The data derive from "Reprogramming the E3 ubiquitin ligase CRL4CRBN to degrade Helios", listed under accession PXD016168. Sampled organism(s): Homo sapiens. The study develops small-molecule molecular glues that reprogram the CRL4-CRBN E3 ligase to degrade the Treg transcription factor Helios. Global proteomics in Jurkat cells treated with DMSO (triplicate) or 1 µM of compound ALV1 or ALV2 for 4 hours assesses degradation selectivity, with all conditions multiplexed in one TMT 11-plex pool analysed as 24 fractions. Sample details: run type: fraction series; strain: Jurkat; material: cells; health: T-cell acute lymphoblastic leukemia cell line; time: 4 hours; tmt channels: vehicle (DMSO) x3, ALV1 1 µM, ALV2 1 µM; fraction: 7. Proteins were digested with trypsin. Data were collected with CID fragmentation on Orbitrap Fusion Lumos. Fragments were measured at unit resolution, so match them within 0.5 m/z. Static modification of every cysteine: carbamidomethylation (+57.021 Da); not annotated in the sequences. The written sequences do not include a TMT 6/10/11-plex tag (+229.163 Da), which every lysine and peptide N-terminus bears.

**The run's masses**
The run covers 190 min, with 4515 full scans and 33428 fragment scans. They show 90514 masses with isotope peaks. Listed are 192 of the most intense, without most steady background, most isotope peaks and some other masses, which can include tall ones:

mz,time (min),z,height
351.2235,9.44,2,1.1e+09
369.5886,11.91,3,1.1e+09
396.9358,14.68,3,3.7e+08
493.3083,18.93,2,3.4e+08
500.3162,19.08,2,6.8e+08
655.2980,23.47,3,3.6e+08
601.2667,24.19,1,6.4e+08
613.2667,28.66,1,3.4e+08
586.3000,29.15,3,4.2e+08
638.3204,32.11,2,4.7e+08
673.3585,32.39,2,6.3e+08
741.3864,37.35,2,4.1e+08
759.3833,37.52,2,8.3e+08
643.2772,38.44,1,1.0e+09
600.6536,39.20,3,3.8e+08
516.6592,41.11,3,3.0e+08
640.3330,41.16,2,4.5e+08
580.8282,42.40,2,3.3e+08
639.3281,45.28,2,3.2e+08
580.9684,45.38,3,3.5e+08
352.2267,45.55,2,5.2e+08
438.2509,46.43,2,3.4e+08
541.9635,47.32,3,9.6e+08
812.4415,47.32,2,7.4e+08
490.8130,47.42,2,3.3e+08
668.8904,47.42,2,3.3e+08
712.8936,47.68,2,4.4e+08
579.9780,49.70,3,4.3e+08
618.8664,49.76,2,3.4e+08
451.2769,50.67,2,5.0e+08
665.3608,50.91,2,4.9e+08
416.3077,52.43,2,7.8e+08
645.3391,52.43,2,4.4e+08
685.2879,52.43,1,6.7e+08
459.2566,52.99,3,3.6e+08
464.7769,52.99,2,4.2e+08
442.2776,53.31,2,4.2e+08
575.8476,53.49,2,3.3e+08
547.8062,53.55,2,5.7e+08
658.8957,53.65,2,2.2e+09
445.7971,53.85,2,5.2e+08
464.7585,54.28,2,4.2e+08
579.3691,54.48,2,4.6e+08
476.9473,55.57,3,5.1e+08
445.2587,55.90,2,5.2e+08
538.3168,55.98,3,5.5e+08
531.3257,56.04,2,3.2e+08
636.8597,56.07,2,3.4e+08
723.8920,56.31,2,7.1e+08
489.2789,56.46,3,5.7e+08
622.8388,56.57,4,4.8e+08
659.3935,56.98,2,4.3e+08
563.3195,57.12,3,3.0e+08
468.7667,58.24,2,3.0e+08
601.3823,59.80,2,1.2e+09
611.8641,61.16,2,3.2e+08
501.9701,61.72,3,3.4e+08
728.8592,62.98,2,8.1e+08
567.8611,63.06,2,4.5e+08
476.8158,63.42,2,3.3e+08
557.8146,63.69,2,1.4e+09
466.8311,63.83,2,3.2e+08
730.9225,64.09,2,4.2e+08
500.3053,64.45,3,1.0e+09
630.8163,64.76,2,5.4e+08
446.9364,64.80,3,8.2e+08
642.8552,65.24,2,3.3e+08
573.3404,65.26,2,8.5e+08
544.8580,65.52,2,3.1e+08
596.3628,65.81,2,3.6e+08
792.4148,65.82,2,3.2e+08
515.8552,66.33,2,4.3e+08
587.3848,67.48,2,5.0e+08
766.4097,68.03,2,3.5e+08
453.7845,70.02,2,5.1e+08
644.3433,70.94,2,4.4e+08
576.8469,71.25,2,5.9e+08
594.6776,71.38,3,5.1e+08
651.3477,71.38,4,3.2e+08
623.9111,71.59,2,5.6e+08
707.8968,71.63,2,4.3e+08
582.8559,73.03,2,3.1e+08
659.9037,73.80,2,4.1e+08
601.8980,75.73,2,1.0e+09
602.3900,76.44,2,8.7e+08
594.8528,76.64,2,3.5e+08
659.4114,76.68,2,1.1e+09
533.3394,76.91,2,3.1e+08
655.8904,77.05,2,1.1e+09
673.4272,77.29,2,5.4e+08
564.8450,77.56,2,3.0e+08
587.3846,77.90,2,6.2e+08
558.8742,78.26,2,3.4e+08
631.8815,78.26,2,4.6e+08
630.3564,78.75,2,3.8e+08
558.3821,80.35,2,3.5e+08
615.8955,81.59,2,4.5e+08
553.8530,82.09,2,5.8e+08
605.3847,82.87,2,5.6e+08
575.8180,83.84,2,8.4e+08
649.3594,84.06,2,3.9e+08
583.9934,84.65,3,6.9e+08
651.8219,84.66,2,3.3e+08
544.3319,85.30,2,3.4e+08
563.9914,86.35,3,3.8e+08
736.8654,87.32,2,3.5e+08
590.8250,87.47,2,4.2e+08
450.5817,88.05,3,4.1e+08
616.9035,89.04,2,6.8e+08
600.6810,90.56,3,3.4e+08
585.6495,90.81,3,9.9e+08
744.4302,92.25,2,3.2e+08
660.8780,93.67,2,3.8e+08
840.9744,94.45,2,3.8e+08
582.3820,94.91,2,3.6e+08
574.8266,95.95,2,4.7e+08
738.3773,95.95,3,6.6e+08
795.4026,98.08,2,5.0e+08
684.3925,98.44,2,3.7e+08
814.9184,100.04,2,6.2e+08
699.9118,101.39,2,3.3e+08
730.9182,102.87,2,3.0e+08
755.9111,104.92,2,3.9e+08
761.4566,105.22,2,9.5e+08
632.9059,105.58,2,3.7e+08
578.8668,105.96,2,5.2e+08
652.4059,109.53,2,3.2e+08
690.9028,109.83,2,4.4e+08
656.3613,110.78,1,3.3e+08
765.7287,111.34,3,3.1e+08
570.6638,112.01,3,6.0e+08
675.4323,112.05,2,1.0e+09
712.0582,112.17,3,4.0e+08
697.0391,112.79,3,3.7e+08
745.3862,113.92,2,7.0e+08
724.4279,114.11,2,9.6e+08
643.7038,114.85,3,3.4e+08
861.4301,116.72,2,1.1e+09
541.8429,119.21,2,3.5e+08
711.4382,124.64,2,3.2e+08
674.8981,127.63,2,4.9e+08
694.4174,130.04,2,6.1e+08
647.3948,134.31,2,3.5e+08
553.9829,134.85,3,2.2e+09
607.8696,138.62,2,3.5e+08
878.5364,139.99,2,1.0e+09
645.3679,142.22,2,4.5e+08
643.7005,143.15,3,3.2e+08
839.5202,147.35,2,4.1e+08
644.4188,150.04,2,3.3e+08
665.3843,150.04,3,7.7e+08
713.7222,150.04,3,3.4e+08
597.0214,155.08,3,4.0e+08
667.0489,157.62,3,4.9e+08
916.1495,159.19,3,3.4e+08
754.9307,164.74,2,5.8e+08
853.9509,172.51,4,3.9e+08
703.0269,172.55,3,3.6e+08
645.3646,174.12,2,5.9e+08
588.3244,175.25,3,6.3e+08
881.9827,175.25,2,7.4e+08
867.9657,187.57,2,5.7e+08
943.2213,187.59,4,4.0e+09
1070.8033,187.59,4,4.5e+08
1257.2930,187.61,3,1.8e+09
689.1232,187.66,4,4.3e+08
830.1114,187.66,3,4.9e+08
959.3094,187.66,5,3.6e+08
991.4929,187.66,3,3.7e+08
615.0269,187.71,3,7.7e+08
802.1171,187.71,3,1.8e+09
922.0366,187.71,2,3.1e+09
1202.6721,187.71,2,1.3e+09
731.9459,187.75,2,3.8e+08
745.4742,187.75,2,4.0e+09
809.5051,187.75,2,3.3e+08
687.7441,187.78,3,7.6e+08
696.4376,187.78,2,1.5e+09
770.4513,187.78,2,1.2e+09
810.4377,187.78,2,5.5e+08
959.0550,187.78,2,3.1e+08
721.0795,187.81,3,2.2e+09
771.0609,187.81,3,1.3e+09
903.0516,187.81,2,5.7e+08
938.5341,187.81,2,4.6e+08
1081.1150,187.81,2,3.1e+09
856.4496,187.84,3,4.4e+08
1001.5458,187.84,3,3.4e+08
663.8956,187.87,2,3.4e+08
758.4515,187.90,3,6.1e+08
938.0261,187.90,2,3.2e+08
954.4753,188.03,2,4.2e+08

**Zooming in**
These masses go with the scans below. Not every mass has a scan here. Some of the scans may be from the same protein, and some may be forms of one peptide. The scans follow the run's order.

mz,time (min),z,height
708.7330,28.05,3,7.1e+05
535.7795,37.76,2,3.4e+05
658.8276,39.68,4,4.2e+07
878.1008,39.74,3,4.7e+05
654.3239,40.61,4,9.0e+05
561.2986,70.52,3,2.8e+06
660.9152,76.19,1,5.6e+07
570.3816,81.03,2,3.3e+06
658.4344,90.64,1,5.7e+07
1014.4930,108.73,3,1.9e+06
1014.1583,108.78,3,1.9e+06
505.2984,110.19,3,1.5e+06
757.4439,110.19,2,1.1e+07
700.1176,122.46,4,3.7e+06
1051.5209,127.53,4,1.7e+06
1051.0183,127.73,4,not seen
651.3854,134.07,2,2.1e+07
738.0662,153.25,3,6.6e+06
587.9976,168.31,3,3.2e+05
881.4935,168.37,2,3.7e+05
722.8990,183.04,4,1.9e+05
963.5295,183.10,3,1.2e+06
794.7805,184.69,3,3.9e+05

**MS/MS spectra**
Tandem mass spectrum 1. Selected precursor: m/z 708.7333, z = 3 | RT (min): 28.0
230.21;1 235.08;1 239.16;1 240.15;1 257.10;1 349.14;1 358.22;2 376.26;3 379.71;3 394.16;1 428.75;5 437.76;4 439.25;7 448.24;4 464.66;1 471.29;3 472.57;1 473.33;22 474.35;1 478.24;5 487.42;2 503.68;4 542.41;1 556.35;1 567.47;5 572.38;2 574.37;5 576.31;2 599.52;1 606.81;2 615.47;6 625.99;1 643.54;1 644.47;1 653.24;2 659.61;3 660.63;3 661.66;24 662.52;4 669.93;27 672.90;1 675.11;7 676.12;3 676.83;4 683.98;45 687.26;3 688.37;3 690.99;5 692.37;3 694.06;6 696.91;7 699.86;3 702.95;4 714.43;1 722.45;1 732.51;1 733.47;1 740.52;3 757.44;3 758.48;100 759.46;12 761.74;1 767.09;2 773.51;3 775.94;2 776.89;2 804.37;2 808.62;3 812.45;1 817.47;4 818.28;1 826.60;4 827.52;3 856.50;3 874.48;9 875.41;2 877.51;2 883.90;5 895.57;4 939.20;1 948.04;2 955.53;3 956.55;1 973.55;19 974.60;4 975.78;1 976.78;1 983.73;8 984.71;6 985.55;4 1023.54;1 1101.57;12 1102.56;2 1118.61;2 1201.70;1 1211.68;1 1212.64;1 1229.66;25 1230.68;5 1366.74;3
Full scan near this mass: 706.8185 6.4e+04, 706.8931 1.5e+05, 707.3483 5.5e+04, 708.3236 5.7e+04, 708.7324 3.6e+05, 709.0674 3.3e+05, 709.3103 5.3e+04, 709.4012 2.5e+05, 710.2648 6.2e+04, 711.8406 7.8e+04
Best hit: QLTSNTVQQHPSTPK
Confidence: near certain
Could also be: none
Fragment assignments: {"y1": 376.26, "y5 2+": 379.71, "y6 2+": 448.24, "b2": 471.29, "y2": 473.33, "y2 iso1": 474.35, "b7-H2O 2+": 478.24, "b3": 572.38, "y3": 574.37, "y8 2+": 576.31, "b9 2+": 615.47, "b10 2+": 683.98, "y5-H2O": 740.52, "y5": 758.48, "y5 iso1": 759.46, "b5": 773.51, "b13-H2O 2+": 817.47, "b13 2+": 826.60, "b6-H2O": 856.50, "b6": 874.48, "b6 iso1": 875.41, "y6-H2O": 877.51, "y14 2+": 883.90, "y6": 895.57, "b7-H2O": 955.53, "b7": 973.55, "b7 iso1": 974.60, "b8": 1101.57, "b8 iso1": 1102.56, "b9": 1229.66, "b9 iso1": 1230.68, "b10": 1366.74}

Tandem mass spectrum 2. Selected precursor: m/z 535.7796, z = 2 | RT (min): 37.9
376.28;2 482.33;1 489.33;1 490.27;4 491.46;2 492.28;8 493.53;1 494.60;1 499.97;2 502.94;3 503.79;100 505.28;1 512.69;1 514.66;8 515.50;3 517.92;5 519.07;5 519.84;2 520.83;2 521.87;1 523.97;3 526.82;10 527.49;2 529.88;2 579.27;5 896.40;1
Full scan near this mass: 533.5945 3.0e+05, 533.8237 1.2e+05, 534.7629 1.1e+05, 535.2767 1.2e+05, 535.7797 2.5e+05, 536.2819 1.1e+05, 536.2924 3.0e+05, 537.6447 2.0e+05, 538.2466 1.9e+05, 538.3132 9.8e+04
Best hit: FDM[Oxidation]GSLR
Confidence: very likely
Could also be: none
Fragment assignments: {"b2": 492.28, "precursor-H2O 2+": 526.82, "y5": 579.27}

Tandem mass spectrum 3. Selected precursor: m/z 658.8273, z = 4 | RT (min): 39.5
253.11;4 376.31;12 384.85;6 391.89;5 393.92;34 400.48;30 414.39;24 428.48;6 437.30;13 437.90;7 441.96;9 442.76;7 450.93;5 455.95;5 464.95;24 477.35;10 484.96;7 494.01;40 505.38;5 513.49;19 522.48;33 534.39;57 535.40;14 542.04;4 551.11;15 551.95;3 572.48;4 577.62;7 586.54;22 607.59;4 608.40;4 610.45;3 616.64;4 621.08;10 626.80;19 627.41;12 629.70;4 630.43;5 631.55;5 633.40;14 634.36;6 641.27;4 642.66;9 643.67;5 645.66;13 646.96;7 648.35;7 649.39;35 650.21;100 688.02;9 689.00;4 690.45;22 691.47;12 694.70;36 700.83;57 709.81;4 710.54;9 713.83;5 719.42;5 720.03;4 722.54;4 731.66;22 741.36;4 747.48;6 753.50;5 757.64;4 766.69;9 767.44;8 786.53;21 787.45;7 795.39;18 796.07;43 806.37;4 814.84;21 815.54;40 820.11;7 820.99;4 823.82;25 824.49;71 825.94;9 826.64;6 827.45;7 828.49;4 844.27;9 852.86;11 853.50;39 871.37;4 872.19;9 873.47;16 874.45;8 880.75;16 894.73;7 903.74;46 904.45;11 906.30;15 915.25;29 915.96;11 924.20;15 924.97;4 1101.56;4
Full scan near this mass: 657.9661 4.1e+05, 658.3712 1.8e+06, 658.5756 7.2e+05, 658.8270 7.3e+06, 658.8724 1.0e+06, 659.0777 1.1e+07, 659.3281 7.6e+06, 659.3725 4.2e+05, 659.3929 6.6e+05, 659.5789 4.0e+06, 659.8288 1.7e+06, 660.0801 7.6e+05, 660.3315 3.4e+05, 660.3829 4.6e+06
Best hit: QFQGHTDGASCIDISHDGTK
Confidence: near certain
Could also be: none
Fragment assignments: {"y1": 376.31, "y5 2+": 393.92, "b5 2+": 414.39, "y6 2+": 437.30, "b6 2+": 464.95, "y2": 477.35, "y7 2+": 494.01, "b2": 505.38, "b7 2+": 522.48, "y3": 534.39, "y3 iso1": 535.40, "b9 2+": 586.54, "b10-H2O 2+": 621.08, "b3": 633.40, "b3 iso1": 634.36, "y4": 649.39, "y10 2+": 688.02, "b4": 690.45, "b4 iso1": 691.47, "y11 2+": 731.66, "y5": 786.53, "y5 iso1": 787.45, "y13 2+": 795.39, "b13 2+": 823.82, "b5": 827.45, "b5 iso1": 828.49, "y14 2+": 852.86, "y6": 873.47, "y6 iso1": 874.45, "b14 2+": 880.75, "y15 2+": 903.74, "b15 2+": 924.20, "y8": 1101.56}

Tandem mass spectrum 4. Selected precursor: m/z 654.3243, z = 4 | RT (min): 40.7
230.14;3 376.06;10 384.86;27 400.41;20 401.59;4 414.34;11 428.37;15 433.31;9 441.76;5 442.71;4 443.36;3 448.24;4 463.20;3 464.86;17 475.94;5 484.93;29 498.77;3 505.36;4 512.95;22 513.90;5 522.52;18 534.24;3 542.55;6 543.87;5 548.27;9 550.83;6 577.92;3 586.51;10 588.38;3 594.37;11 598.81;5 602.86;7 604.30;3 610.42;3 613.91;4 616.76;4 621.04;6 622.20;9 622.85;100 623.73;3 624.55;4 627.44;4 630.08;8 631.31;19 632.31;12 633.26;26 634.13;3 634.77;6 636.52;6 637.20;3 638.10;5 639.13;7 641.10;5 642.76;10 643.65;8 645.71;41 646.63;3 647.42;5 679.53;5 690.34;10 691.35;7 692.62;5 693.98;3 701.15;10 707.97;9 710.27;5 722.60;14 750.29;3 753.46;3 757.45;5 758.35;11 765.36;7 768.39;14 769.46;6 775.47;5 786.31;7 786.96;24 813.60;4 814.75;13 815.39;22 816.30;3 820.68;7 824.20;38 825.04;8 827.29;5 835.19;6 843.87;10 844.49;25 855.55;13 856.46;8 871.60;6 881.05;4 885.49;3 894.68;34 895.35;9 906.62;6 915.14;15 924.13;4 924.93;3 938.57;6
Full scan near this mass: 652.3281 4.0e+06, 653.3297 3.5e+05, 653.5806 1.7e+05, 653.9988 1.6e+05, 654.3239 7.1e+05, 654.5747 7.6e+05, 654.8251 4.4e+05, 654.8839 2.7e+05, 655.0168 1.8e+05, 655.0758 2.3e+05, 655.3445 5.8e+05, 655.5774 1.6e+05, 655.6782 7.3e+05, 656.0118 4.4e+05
Against scan 3, this peptide measures about 18.01 Da lighter. The peaks in common include scan 3's b4, b5 2+, b6 2+, b7 2+, b9 2+, b13 2+, y1 and y3. Shifted by that mass, divided by the ion's charge: scan 3's y4 to 631.31, y5 to 768.39, y5 2+ to 384.86, y6 to 855.55, y6 2+ to 428.37.
Best hit: QFQGHTDGASCIDISHD[Dehydrated]GTK
Confidence: toss-up
Could also be: QFQGHTDGASCIDISHDGT[Dehydrated]K (long shot)
Same sequence; the site is what is uncertain.
Fragment assignments for the leading candidate: {"y1": 376.06, "y5 2+": 384.86, "b5 2+": 414.34, "y6 2+": 428.37, "b6 2+": 464.86, "y7 2+": 484.93, "b2": 505.36, "b7 2+": 522.52, "y3": 534.24, "b9 2+": 586.51, "b10 2+": 630.08, "y4": 631.31, "b3": 633.26, "b3 iso1": 634.13, "b4": 690.34, "y11 2+": 722.60, "y5": 768.39, "y5 iso1": 769.46, "b13 2+": 824.20, "y14 2+": 843.87, "y6": 855.55, "y6 iso1": 856.46, "y15 2+": 894.68, "b15-H2O 2+": 915.14}

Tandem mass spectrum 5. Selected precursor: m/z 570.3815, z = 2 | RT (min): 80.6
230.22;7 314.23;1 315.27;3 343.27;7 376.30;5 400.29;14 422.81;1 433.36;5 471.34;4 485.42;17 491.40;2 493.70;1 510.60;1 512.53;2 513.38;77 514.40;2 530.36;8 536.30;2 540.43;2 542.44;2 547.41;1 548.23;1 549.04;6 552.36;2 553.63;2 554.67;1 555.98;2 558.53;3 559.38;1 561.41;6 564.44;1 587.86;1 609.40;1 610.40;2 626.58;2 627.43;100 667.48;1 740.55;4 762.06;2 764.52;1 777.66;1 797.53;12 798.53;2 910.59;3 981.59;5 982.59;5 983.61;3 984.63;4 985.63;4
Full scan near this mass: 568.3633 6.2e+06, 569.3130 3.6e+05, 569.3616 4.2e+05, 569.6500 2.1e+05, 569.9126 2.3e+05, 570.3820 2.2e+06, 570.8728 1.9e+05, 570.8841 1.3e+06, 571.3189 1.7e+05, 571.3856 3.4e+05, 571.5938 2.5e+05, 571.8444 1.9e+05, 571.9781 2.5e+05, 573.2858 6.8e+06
Best hit: LGLPPGK
Confidence: near certain
Could also be: none
Fragment assignments: {"a1": 315.27, "b1": 343.27, "y1": 376.30, "b2": 400.29, "y2": 433.36, "a3": 485.42, "b3": 513.38, "b3 iso1": 514.40, "y3": 530.36, "precursor-H2O 2+": 561.41, "y4": 627.43, "y5": 740.55, "b6": 764.52, "y6": 797.53, "y6 iso1": 798.53}

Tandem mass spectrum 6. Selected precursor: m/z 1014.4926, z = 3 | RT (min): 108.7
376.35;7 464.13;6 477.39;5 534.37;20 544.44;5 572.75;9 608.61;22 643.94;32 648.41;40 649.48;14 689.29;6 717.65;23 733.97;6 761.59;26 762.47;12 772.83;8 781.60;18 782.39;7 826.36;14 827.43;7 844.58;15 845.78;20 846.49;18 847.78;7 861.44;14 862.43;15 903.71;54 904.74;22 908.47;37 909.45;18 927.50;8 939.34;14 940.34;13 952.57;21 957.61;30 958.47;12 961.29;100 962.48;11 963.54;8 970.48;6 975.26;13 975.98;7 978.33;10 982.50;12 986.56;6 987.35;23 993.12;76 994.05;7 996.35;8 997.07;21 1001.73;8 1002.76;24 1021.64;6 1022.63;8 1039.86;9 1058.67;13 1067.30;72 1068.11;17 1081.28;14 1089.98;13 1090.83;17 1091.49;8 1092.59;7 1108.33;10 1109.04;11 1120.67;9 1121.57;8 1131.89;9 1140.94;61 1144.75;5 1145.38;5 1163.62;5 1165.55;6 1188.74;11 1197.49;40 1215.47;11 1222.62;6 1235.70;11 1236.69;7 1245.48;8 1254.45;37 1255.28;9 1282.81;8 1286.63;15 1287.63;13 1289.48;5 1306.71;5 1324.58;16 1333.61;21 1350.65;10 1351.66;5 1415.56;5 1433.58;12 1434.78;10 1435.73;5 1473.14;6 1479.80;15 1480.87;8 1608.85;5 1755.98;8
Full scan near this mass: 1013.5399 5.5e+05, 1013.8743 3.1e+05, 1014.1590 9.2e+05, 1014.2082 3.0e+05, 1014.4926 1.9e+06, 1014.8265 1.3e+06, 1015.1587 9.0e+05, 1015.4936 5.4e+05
Best hit: AEVCHTCGAAFQ[Deamidated]EDDVIM[Oxidation]LNGTK
Confidence: likely
Could also be: AEVCHTCGAAFQEDDVIM[Oxidation]LNGTK isolated at M+1 (long shot)
The extra dalton could be deamidation or an isotope peak.
Fragment assignments for the leading candidate: {"y1": 376.35, "y2": 477.39, "y3": 534.37, "b7 2+": 544.44, "b8 2+": 572.75, "b9 2+": 608.61, "b10 2+": 643.94, "y4": 648.41, "y4 iso1": 649.48, "b4": 689.29, "b11 2+": 717.65, "y5": 761.59, "y5 iso1": 762.47, "b12-H2O 2+": 772.83, "b5": 826.36, "b5 iso1": 827.43, "b13 2+": 846.49, "b14 2+": 903.71, "y6": 908.47, "b6": 927.50, "b15-H2O 2+": 952.57, "b15 2+": 961.29, "y16 2+": 978.33, "y7": 1021.64, "b17 2+": 1067.30, "y8": 1120.67, "y8 iso1": 1121.57, "b18 2+": 1140.94, "b8": 1144.75, "b19-H2O 2+": 1188.74, "b19 2+": 1197.49, "b9": 1215.47, "y9": 1235.70, "y9 iso1": 1236.69, "b20 2+": 1254.45, "b10": 1286.63, "b10 iso1": 1287.63, "y21 2+": 1306.71, "b22-H2O 2+": 1324.58, "b22 2+ or y10-NH3": 1333.61, "y10": 1350.65, "y10 iso1": 1351.66, "b11-H2O": 1415.56, "b11": 1433.58, "y11": 1479.80, "y11 iso1": 1480.87, "y12": 1608.85, "y13": 1755.98}

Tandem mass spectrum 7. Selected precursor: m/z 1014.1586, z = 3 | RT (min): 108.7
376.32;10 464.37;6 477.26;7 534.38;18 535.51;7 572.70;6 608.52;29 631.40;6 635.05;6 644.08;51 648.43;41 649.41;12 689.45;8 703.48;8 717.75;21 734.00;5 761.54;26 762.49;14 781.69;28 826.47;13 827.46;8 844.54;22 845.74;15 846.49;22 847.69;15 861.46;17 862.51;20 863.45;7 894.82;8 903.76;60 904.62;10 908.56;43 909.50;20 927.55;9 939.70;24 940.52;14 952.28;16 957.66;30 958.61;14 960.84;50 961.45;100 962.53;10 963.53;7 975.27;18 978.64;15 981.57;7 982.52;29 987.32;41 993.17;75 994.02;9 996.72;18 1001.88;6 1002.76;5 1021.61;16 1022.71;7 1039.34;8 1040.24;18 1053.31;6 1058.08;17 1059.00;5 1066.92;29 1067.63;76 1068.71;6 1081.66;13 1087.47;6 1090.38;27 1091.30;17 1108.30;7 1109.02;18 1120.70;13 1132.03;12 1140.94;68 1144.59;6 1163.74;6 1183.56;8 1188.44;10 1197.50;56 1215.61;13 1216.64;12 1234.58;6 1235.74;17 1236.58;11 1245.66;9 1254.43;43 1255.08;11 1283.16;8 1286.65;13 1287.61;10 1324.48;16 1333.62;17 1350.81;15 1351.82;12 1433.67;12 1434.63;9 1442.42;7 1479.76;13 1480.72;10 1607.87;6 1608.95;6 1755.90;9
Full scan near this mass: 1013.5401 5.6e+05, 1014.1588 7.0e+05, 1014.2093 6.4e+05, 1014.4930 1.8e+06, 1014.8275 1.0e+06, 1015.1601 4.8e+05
Best hit: AEVCHTCGAAFQEDDVIM[Oxidation]LNGTK
Confidence: near certain
Could also be: none
Fragment assignments: {"y1": 376.32, "b6 2+": 464.37, "y2": 477.26, "y3": 534.38, "y3 iso1": 535.51, "b9 2+": 608.52, "y4-NH3": 631.40, "b10 2+": 644.08, "y4": 648.43, "y4 iso1": 649.41, "b4": 689.45, "b11 2+": 717.75, "y5": 761.54, "y5 iso1": 762.49, "b12 2+": 781.69, "b5": 826.47, "b5 iso1": 827.46, "b14 2+": 903.76, "y6": 908.56, "b6": 927.55, "b15 2+": 960.84, "y7": 1021.61, "y7 iso1": 1022.71, "b17 2+": 1066.92, "b7": 1087.47, "y18 2+": 1108.30, "y8": 1120.70, "b18 2+": 1140.94, "b8": 1144.59, "b19 2+ or b9-H2O": 1197.50, "b9": 1215.61, "b9 iso1": 1216.64, "y9": 1235.74, "y9 iso1": 1236.58, "b20 2+": 1254.43, "b10": 1286.65, "b10 iso1": 1287.61, "y10": 1350.81, "y10 iso1": 1351.82, "b11": 1433.67, "b11 iso1": 1434.63, "y11": 1479.76, "y11 iso1": 1480.72, "y12": 1607.87, "y12 iso1": 1608.95}

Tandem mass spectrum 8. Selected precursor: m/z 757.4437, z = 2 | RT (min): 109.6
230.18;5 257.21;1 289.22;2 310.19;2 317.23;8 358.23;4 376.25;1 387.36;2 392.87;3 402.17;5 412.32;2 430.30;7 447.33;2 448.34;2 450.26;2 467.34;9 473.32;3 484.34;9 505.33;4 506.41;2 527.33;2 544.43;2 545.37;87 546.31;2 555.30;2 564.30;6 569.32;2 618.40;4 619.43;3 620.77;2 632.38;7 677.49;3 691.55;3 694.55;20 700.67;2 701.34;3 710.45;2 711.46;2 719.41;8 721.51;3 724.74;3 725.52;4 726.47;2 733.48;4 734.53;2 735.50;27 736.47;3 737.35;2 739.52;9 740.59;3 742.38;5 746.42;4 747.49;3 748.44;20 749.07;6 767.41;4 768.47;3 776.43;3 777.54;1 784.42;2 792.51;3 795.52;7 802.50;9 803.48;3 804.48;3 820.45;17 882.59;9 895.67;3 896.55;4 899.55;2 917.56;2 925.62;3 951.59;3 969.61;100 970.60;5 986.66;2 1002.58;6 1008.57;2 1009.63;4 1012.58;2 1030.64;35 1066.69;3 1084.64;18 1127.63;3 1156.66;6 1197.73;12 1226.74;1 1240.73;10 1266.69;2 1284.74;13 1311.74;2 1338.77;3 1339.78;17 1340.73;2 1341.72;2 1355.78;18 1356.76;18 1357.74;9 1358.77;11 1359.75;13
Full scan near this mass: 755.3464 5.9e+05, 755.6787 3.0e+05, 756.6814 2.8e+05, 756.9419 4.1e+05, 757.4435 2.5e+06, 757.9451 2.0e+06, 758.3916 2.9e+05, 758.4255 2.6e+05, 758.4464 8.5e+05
Best hit: SLDSSTPLPIVR
Confidence: near certain
Could also be: none
Fragment assignments: {"a1": 289.22, "b1": 317.23, "b2-H2O": 412.32, "b2": 430.30, "y4-NH3": 467.34, "y4": 484.34, "b3-H2O": 527.33, "b3": 545.37, "b3 iso1": 546.31, "b4": 632.38, "y6-NH3": 677.49, "y6": 694.55, "b5-H2O": 701.34, "b5": 719.41, "precursor-H2O 2+": 748.44, "a6": 792.51, "y7": 795.52, "b6-H2O": 802.50, "b6-H2O iso1": 803.48, "b6": 820.45, "y8": 882.59, "b7-H2O": 899.55, "b7": 917.56, "y9-H2O": 951.59, "y9": 969.61, "y9 iso1": 970.60, "a8": 1002.58, "b8-H2O": 1012.58, "b8": 1030.64, "y10-H2O": 1066.69, "y10": 1084.64, "b9": 1127.63, "y11": 1197.73, "b10": 1240.73, "b11": 1339.78, "b11 iso1": 1340.73}

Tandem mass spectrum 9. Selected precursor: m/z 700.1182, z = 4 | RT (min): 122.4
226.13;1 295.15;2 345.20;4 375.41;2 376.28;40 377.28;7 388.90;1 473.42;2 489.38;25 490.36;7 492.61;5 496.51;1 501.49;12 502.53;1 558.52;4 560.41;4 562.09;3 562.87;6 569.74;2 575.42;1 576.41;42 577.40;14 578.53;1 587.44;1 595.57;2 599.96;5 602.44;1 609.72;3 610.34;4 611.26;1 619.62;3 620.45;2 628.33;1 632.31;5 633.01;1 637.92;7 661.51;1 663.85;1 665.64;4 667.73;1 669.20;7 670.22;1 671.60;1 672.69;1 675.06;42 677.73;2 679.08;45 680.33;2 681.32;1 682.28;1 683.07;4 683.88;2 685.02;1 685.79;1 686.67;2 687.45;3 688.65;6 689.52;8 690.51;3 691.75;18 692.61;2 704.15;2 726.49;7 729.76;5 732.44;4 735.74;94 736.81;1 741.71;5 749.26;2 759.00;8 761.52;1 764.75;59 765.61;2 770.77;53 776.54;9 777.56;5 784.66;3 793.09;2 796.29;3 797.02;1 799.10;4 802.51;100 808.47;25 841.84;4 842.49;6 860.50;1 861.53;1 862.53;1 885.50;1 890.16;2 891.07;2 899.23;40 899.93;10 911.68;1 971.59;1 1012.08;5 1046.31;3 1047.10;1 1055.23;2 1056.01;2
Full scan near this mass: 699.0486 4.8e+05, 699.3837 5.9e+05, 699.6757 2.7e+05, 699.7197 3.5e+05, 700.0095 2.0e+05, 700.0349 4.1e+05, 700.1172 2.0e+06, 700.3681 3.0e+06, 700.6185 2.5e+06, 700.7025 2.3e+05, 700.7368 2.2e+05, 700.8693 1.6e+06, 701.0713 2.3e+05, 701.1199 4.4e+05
Best hit: DPAGHFHQVWYDNPQSISLK
Confidence: near certain
Could also be: none
Fragment assignments: {"b1": 345.20, "y1": 376.28, "y1 iso1": 377.28, "y2": 489.38, "y2 iso1": 490.36, "y7 2+": 501.49, "y3": 576.41, "y3 iso1": 577.40, "b15 3+": 675.06, "y4": 689.52, "y4 iso1": 690.51, "y15-H2O 3+": 691.75, "b18 3+": 770.77, "y5": 776.54, "y5 iso1": 777.56, "b19 3+": 808.47, "b12 2+": 841.84, "b13 2+": 899.23}

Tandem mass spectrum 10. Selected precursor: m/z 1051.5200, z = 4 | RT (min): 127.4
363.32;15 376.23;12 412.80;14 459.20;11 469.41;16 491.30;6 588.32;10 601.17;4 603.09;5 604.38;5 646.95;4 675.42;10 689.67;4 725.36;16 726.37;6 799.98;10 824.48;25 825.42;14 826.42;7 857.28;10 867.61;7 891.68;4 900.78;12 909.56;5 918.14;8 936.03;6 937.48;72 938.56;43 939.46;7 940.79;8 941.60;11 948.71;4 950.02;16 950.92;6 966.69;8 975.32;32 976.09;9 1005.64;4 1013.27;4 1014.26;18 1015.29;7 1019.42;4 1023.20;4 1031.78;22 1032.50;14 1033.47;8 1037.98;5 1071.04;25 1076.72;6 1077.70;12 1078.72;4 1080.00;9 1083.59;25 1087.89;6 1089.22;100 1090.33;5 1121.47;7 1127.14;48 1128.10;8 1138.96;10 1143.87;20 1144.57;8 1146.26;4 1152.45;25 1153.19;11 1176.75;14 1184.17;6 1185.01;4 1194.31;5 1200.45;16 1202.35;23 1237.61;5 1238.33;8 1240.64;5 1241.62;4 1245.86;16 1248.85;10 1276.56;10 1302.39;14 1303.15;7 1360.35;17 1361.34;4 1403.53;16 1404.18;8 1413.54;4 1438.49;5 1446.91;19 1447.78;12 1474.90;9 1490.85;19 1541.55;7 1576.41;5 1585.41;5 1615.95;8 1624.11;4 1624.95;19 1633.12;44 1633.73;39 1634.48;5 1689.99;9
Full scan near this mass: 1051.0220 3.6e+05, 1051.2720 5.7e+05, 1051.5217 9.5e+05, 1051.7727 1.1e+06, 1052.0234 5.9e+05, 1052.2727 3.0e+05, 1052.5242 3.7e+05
Best hit: NDEHVLPSTSSSDNSVQLLNTNQNHYECIALDK isolated at M+2
Confidence: toss-up
Could also be: NDEHVLPSTSSSDN[Deamidated]SVQLLNTNQNHYECIALDK isolated at M+1 (long shot); NDEHVLPSTSSSDNSVQ[Deamidated]LLNTNQNHYECIALDK isolated at M+1 (long shot); NDEHVLPSTSSSDNSVQLLNTNQN[Deamidated]HYECIALDK isolated at M+1 (long shot)
The extra dalton could be deamidation or an isotope peak.
Fragment assignments for the leading candidate: {"b4 2+": 363.32, "y1": 376.23, "b5 2+": 412.80, "b2": 459.20, "b6 2+": 469.41, "y2": 491.30, "b3": 588.32, "y3": 604.38, "y4": 675.42, "b4": 725.36, "b4 iso1": 726.37, "b13 2+": 799.98, "b5": 824.48, "b5 iso1": 825.42, "b14 2+": 857.28, "y12 2+": 867.61, "y13 2+": 918.14, "b6": 937.48, "b6 iso1": 938.56, "y6": 948.71, "b16 2+": 950.02, "y14 2+": 975.32, "b17 2+": 1014.26, "y15 2+": 1031.78, "y7": 1077.70, "y7 iso1": 1078.72, "y27 3+": 1089.22, "b8": 1121.47, "b19 2+": 1127.14, "y17 2+": 1152.45, "b20 2+": 1184.17, "y8": 1240.64, "y8 iso1": 1241.62, "y20 2+": 1302.39, "y22 2+": 1403.53, "y23 2+": 1446.91, "y27 2+": 1633.12}

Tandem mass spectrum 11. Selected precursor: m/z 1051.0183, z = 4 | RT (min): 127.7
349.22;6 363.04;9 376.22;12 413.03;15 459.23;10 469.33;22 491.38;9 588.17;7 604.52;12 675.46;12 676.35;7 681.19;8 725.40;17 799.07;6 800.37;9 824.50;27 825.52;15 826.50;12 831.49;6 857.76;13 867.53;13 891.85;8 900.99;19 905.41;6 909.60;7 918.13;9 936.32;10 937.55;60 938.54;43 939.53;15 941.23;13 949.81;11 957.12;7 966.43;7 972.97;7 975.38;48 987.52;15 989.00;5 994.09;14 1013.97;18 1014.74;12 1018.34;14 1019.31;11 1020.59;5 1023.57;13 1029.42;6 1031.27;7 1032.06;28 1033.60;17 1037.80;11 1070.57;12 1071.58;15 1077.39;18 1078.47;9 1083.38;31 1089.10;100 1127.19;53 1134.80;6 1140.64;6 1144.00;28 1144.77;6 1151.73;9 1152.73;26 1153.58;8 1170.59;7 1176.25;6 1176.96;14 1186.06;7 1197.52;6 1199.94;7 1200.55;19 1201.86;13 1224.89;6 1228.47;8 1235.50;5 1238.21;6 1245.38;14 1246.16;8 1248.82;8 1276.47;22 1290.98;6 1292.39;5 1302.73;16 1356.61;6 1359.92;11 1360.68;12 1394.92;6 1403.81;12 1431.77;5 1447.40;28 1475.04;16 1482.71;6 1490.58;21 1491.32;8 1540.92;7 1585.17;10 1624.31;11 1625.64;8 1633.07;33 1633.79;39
Best hit: NDEHVLPSTSSSDNSVQLLNTNQNHYECIALDK
Confidence: near certain
Could also be: none
Fragment assignments: {"y1": 376.22, "b5 2+": 413.03, "b2": 459.23, "b6 2+": 469.33, "y2": 491.38, "b3": 588.17, "y3": 604.52, "y4": 675.46, "y4 iso1": 676.35, "b4": 725.40, "b5": 824.50, "b5 iso1": 825.52, "y12 2+": 867.53, "y13 2+": 918.13, "b6": 937.55, "b6 iso1": 938.54, "b16-H2O 2+": 941.23, "y14 2+": 975.38, "y24 3+": 994.09, "b17 2+": 1013.97, "b18 2+": 1070.57, "y7": 1077.39, "y7 iso1": 1078.47, "y27 3+": 1089.10, "b19 2+": 1127.19, "y18 2+": 1201.86, "y19 2+": 1245.38, "y21 2+": 1359.92, "y9-NH3": 1360.68, "y24 2+": 1490.58, "y25 2+": 1540.92, "y27 2+": 1633.07}

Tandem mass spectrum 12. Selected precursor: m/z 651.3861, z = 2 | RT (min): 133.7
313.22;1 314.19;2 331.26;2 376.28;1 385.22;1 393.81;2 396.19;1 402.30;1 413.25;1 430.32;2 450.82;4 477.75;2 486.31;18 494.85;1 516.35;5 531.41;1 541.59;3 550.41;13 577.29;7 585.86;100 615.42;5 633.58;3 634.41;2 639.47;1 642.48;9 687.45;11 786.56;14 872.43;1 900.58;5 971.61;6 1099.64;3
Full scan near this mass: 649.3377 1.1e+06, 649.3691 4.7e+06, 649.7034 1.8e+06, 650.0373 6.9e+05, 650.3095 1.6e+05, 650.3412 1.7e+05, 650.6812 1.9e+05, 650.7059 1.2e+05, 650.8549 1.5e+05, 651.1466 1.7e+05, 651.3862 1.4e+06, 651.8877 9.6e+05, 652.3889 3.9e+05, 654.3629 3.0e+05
Best hit: SLTGVVNAQAL
Confidence: near certain
Could also be: none
Fragment assignments: {"y3-NH3": 314.19, "y3": 331.26, "b2": 430.32, "y5": 516.35, "b3": 531.41, "y6": 615.42, "precursor-H2O 2+": 642.48, "b5": 687.45, "b6": 786.56, "b7": 900.58, "b8": 971.61, "b9": 1099.64}

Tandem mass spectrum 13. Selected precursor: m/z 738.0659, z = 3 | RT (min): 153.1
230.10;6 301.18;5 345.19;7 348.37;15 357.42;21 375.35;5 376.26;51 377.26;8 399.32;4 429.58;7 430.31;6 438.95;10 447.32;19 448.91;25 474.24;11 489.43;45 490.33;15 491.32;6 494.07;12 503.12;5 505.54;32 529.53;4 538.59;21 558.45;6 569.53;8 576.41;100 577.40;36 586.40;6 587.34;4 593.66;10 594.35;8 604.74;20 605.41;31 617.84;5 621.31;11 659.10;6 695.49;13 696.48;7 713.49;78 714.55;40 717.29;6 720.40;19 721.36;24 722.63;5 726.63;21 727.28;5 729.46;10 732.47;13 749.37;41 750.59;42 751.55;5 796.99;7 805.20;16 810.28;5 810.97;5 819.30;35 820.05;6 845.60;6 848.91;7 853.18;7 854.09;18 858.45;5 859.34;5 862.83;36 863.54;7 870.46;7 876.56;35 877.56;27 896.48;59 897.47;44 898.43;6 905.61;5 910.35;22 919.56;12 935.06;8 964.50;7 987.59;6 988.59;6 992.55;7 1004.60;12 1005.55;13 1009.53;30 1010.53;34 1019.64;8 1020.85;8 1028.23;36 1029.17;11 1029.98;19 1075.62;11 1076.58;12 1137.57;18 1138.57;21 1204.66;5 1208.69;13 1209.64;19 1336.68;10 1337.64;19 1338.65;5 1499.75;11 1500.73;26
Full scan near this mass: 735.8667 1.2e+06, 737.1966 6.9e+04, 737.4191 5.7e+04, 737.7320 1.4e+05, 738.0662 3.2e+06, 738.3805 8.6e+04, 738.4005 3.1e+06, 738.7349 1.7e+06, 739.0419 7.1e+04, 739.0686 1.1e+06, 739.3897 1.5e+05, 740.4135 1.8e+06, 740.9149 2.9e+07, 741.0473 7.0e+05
Best hit: DEFQFLQAQYHSLK
Confidence: near certain
Could also be: none
Fragment assignments: {"b1": 345.19, "y4 2+": 357.42, "y1": 376.26, "y1 iso1": 377.26, "y5 2+": 438.95, "b5 2+": 448.91, "b2": 474.24, "y2": 489.43, "y2 iso1": 490.33, "y7 2+": 538.59, "y3-H2O": 558.45, "b7 2+": 569.53, "y3": 576.41, "y3 iso1": 577.40, "b8 2+": 604.74, "b3": 621.31, "y9 2+": 659.10, "y4-H2O": 695.49, "y4": 713.49, "y4 iso1": 714.55, "a4": 721.36, "b4": 749.37, "b10 2+": 750.59, "b11 2+": 819.30, "y5-H2O": 858.45, "b12 2+": 862.83, "y12 2+": 870.46, "y5": 876.56, "b5": 896.48, "y6-NH3": 987.59, "b6-NH3": 992.55, "y6": 1004.60, "b6": 1009.53, "y7": 1075.62, "b7": 1137.57, "b8": 1208.69, "b9": 1336.68, "b10": 1499.75}

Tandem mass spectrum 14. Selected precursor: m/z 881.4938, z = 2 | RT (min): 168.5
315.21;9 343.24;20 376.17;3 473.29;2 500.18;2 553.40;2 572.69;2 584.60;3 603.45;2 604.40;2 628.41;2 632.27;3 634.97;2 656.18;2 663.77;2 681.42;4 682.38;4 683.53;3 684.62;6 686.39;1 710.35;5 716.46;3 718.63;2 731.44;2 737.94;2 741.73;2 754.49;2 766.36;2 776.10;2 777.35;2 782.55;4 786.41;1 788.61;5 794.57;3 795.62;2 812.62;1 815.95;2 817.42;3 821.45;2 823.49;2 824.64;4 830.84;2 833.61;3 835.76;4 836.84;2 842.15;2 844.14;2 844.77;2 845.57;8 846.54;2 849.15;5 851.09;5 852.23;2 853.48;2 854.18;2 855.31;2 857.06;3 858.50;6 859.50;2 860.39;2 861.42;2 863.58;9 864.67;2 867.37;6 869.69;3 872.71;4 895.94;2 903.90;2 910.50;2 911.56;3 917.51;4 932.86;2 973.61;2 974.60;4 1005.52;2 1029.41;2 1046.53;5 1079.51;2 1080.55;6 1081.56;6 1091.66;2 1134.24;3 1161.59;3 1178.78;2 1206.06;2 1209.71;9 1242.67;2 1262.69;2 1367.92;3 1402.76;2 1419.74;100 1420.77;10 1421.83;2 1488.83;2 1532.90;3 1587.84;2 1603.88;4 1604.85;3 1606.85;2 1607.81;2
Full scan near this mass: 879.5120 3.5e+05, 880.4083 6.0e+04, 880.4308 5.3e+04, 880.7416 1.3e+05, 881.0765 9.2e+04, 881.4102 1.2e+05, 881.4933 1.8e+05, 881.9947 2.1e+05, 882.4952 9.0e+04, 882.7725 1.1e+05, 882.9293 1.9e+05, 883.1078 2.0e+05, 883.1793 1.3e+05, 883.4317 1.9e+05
Best hit: IPLYEECQLLVR
Confidence: near certain
Could also be: none
Fragment assignments: {"a1": 315.21, "b1": 343.24, "b3": 553.40, "y5": 628.41, "y11 2+": 710.35, "b4": 716.46, "y6": 788.61, "b5": 845.57, "b5 iso1": 846.54, "precursor-H2O 2+": 872.71, "y7": 917.51, "b6": 974.60, "y8": 1046.53, "y9": 1209.71, "b8": 1262.69, "y11": 1419.74, "y11 iso1": 1420.77, "b10": 1488.83, "b11": 1587.84}

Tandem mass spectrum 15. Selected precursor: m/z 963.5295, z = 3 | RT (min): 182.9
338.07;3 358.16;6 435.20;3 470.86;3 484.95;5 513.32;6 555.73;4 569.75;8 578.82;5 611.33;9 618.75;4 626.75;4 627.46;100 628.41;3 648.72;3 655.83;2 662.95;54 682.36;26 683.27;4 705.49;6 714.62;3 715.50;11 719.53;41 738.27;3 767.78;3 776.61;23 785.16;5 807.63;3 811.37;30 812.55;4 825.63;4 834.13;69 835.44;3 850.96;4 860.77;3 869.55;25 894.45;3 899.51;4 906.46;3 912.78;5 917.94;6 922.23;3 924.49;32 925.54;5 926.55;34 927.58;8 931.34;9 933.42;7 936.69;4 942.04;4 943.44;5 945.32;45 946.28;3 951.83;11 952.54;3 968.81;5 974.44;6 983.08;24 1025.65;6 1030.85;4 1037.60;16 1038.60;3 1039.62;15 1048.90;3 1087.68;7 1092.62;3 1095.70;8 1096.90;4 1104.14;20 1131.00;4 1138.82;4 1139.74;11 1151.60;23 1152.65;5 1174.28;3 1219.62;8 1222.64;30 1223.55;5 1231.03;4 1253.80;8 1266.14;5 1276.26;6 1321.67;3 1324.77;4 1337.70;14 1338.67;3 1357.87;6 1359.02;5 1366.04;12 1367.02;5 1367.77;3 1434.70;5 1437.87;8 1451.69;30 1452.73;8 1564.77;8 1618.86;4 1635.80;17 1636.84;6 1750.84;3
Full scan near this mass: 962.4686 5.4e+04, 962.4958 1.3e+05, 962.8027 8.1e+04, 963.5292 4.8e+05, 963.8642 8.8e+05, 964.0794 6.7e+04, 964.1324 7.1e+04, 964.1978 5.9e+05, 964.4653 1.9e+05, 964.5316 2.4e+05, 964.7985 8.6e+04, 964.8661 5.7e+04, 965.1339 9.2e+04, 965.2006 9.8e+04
Best hit: QKPGVGLDAINDANLLEACIYR
Confidence: near certain
Could also be: none
Fragment assignments: {"b1": 358.16, "b6 2+": 513.32, "y4": 611.33, "b8 2+": 627.46, "b9 2+": 662.95, "y5": 682.36, "y5 iso1": 683.27, "b2": 715.50, "b10 2+": 719.53, "b11 2+": 776.61, "y6": 811.37, "b12 2+": 834.13, "b4 or b13 2+": 869.55, "y7-H2O": 906.46, "y7": 924.49, "y7 iso1": 925.54, "b14 2+": 926.55, "b15 2+": 983.08, "b6": 1025.65, "y8": 1037.60, "y8 iso1": 1038.60, "y20 2+": 1087.68, "b17 2+": 1104.14, "b7": 1138.82, "b18 2+": 1139.74, "y9": 1151.60, "y9 iso1": 1152.65, "b19 2+": 1219.62, "y10": 1222.64, "y10 iso1": 1223.55, "b8": 1253.80, "y21 2+": 1266.14, "b20 2+": 1276.26, "b9": 1324.77, "y11": 1337.70, "y11 iso1": 1338.67, "b21 2+": 1357.87, "y12-NH3": 1434.70, "b10": 1437.87, "y12": 1451.69, "y12 iso1": 1452.73, "y13": 1564.77, "y14": 1635.80, "y14 iso1": 1636.84, "y15": 1750.84}

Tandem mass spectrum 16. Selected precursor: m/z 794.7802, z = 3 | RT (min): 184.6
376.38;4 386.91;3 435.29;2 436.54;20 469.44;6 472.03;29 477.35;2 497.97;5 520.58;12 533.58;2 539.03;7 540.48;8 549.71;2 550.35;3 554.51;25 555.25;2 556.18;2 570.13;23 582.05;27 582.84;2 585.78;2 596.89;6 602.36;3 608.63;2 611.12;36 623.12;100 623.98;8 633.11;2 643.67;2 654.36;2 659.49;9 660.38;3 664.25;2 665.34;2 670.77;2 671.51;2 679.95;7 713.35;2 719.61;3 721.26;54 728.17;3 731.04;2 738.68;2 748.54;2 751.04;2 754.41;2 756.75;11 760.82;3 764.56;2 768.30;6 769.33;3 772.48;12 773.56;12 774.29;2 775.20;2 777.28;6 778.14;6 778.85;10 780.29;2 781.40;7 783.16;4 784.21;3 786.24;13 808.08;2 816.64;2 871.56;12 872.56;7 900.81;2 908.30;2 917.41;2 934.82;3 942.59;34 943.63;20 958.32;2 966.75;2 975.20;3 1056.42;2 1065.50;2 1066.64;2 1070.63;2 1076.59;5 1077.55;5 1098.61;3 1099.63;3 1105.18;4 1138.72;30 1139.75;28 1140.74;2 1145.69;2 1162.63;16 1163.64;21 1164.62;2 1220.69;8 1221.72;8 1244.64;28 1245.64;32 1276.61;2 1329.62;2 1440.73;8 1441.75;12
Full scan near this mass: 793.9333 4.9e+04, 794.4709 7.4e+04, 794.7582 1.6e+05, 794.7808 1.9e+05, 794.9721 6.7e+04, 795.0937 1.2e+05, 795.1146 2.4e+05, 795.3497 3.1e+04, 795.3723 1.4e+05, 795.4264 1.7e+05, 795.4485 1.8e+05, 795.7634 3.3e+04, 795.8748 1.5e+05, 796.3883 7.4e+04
Best hit: AVSTALVAPVPAPDNTVFEVR
Confidence: very likely
Could also be: none
Fragment assignments: {"b7 2+": 436.54, "b8 2+": 472.03, "b9 2+": 520.58, "y4": 550.35, "b10 2+": 570.13, "y11 2+": 623.12, "b5": 659.49, "b5 iso1": 660.38, "y13 2+": 721.26, "b6-H2O": 754.41, "y14 2+": 756.75, "b6": 772.48, "b7": 871.56, "b7 iso1": 872.56, "b8": 942.59, "b8 iso1": 943.63, "y9": 1076.59, "b10": 1138.72, "y11": 1244.64, "y13": 1440.73}

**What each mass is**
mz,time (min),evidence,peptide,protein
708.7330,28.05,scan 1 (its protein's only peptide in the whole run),QLTSNTVQQHPSTPK,NFAT5 (rests on one peptide)
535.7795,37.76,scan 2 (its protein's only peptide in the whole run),FDM[Oxidation]GSLR,TRAF6 (rests on one peptide)
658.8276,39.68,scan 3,QFQGHTDGASCIDISHDGTK,TLE3
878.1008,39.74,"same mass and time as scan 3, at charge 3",QFQGHTDGASCIDISHDGTK,TLE3
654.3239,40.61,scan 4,QFQGHTDGASCIDISHD[Dehydrated]GTK (site uncertain),TLE3
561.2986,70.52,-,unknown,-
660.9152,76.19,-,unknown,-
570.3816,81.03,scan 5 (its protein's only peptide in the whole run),LGLPPGK,HAUS5 (or a close relative) (rests on one peptide)
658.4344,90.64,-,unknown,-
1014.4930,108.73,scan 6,AEVCHTCGAAFQ[Deamidated]EDDVIM[Oxidation]LNGTK (uncertain),RTF2
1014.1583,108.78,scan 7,AEVCHTCGAAFQEDDVIM[Oxidation]LNGTK,RTF2
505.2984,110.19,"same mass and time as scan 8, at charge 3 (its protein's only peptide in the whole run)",SLDSSTPLPIVR,URB2 (rests on one peptide)
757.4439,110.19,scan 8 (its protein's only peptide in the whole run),SLDSSTPLPIVR,URB2 (rests on one peptide)
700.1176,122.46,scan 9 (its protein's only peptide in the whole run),DPAGHFHQVWYDNPQSISLK,CTBS (rests on one peptide)
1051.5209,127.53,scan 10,NDEHVLPSTSSSDNSVQLLNTNQNHYECIALDK isolated at M+2 (uncertain),ZGRF1
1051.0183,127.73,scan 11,NDEHVLPSTSSSDNSVQLLNTNQNHYECIALDK,ZGRF1
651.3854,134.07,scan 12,SLTGVVNAQAL,PHGDH
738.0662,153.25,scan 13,DEFQFLQAQYHSLK,TLE3
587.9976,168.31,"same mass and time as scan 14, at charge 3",IPLYEECQLLVR,ZGRF1
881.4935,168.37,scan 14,IPLYEECQLLVR,ZGRF1
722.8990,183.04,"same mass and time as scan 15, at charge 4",QKPGVGLDAINDANLLEACIYR,FDPS
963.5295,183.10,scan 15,QKPGVGLDAINDANLLEACIYR,FDPS
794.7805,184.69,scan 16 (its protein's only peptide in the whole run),AVSTALVAPVPAPDNTVFEVR,HELZ2 (rests on one peptide)

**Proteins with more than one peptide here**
- Scans 3, 4 and 13: 2 peptides of Transducin-like enhancer protein 3 (TLE3, Q04726). These scans cover residues 31-44 and 613-632 of its 772 residues.
- Scans 10, 11 and 14: 2 peptides of 5'-3' DNA helicase ZGRF1 (ZGRF1, Q86YA3). These scans cover residues 723-755 and 1422-1433 of its 2104 residues.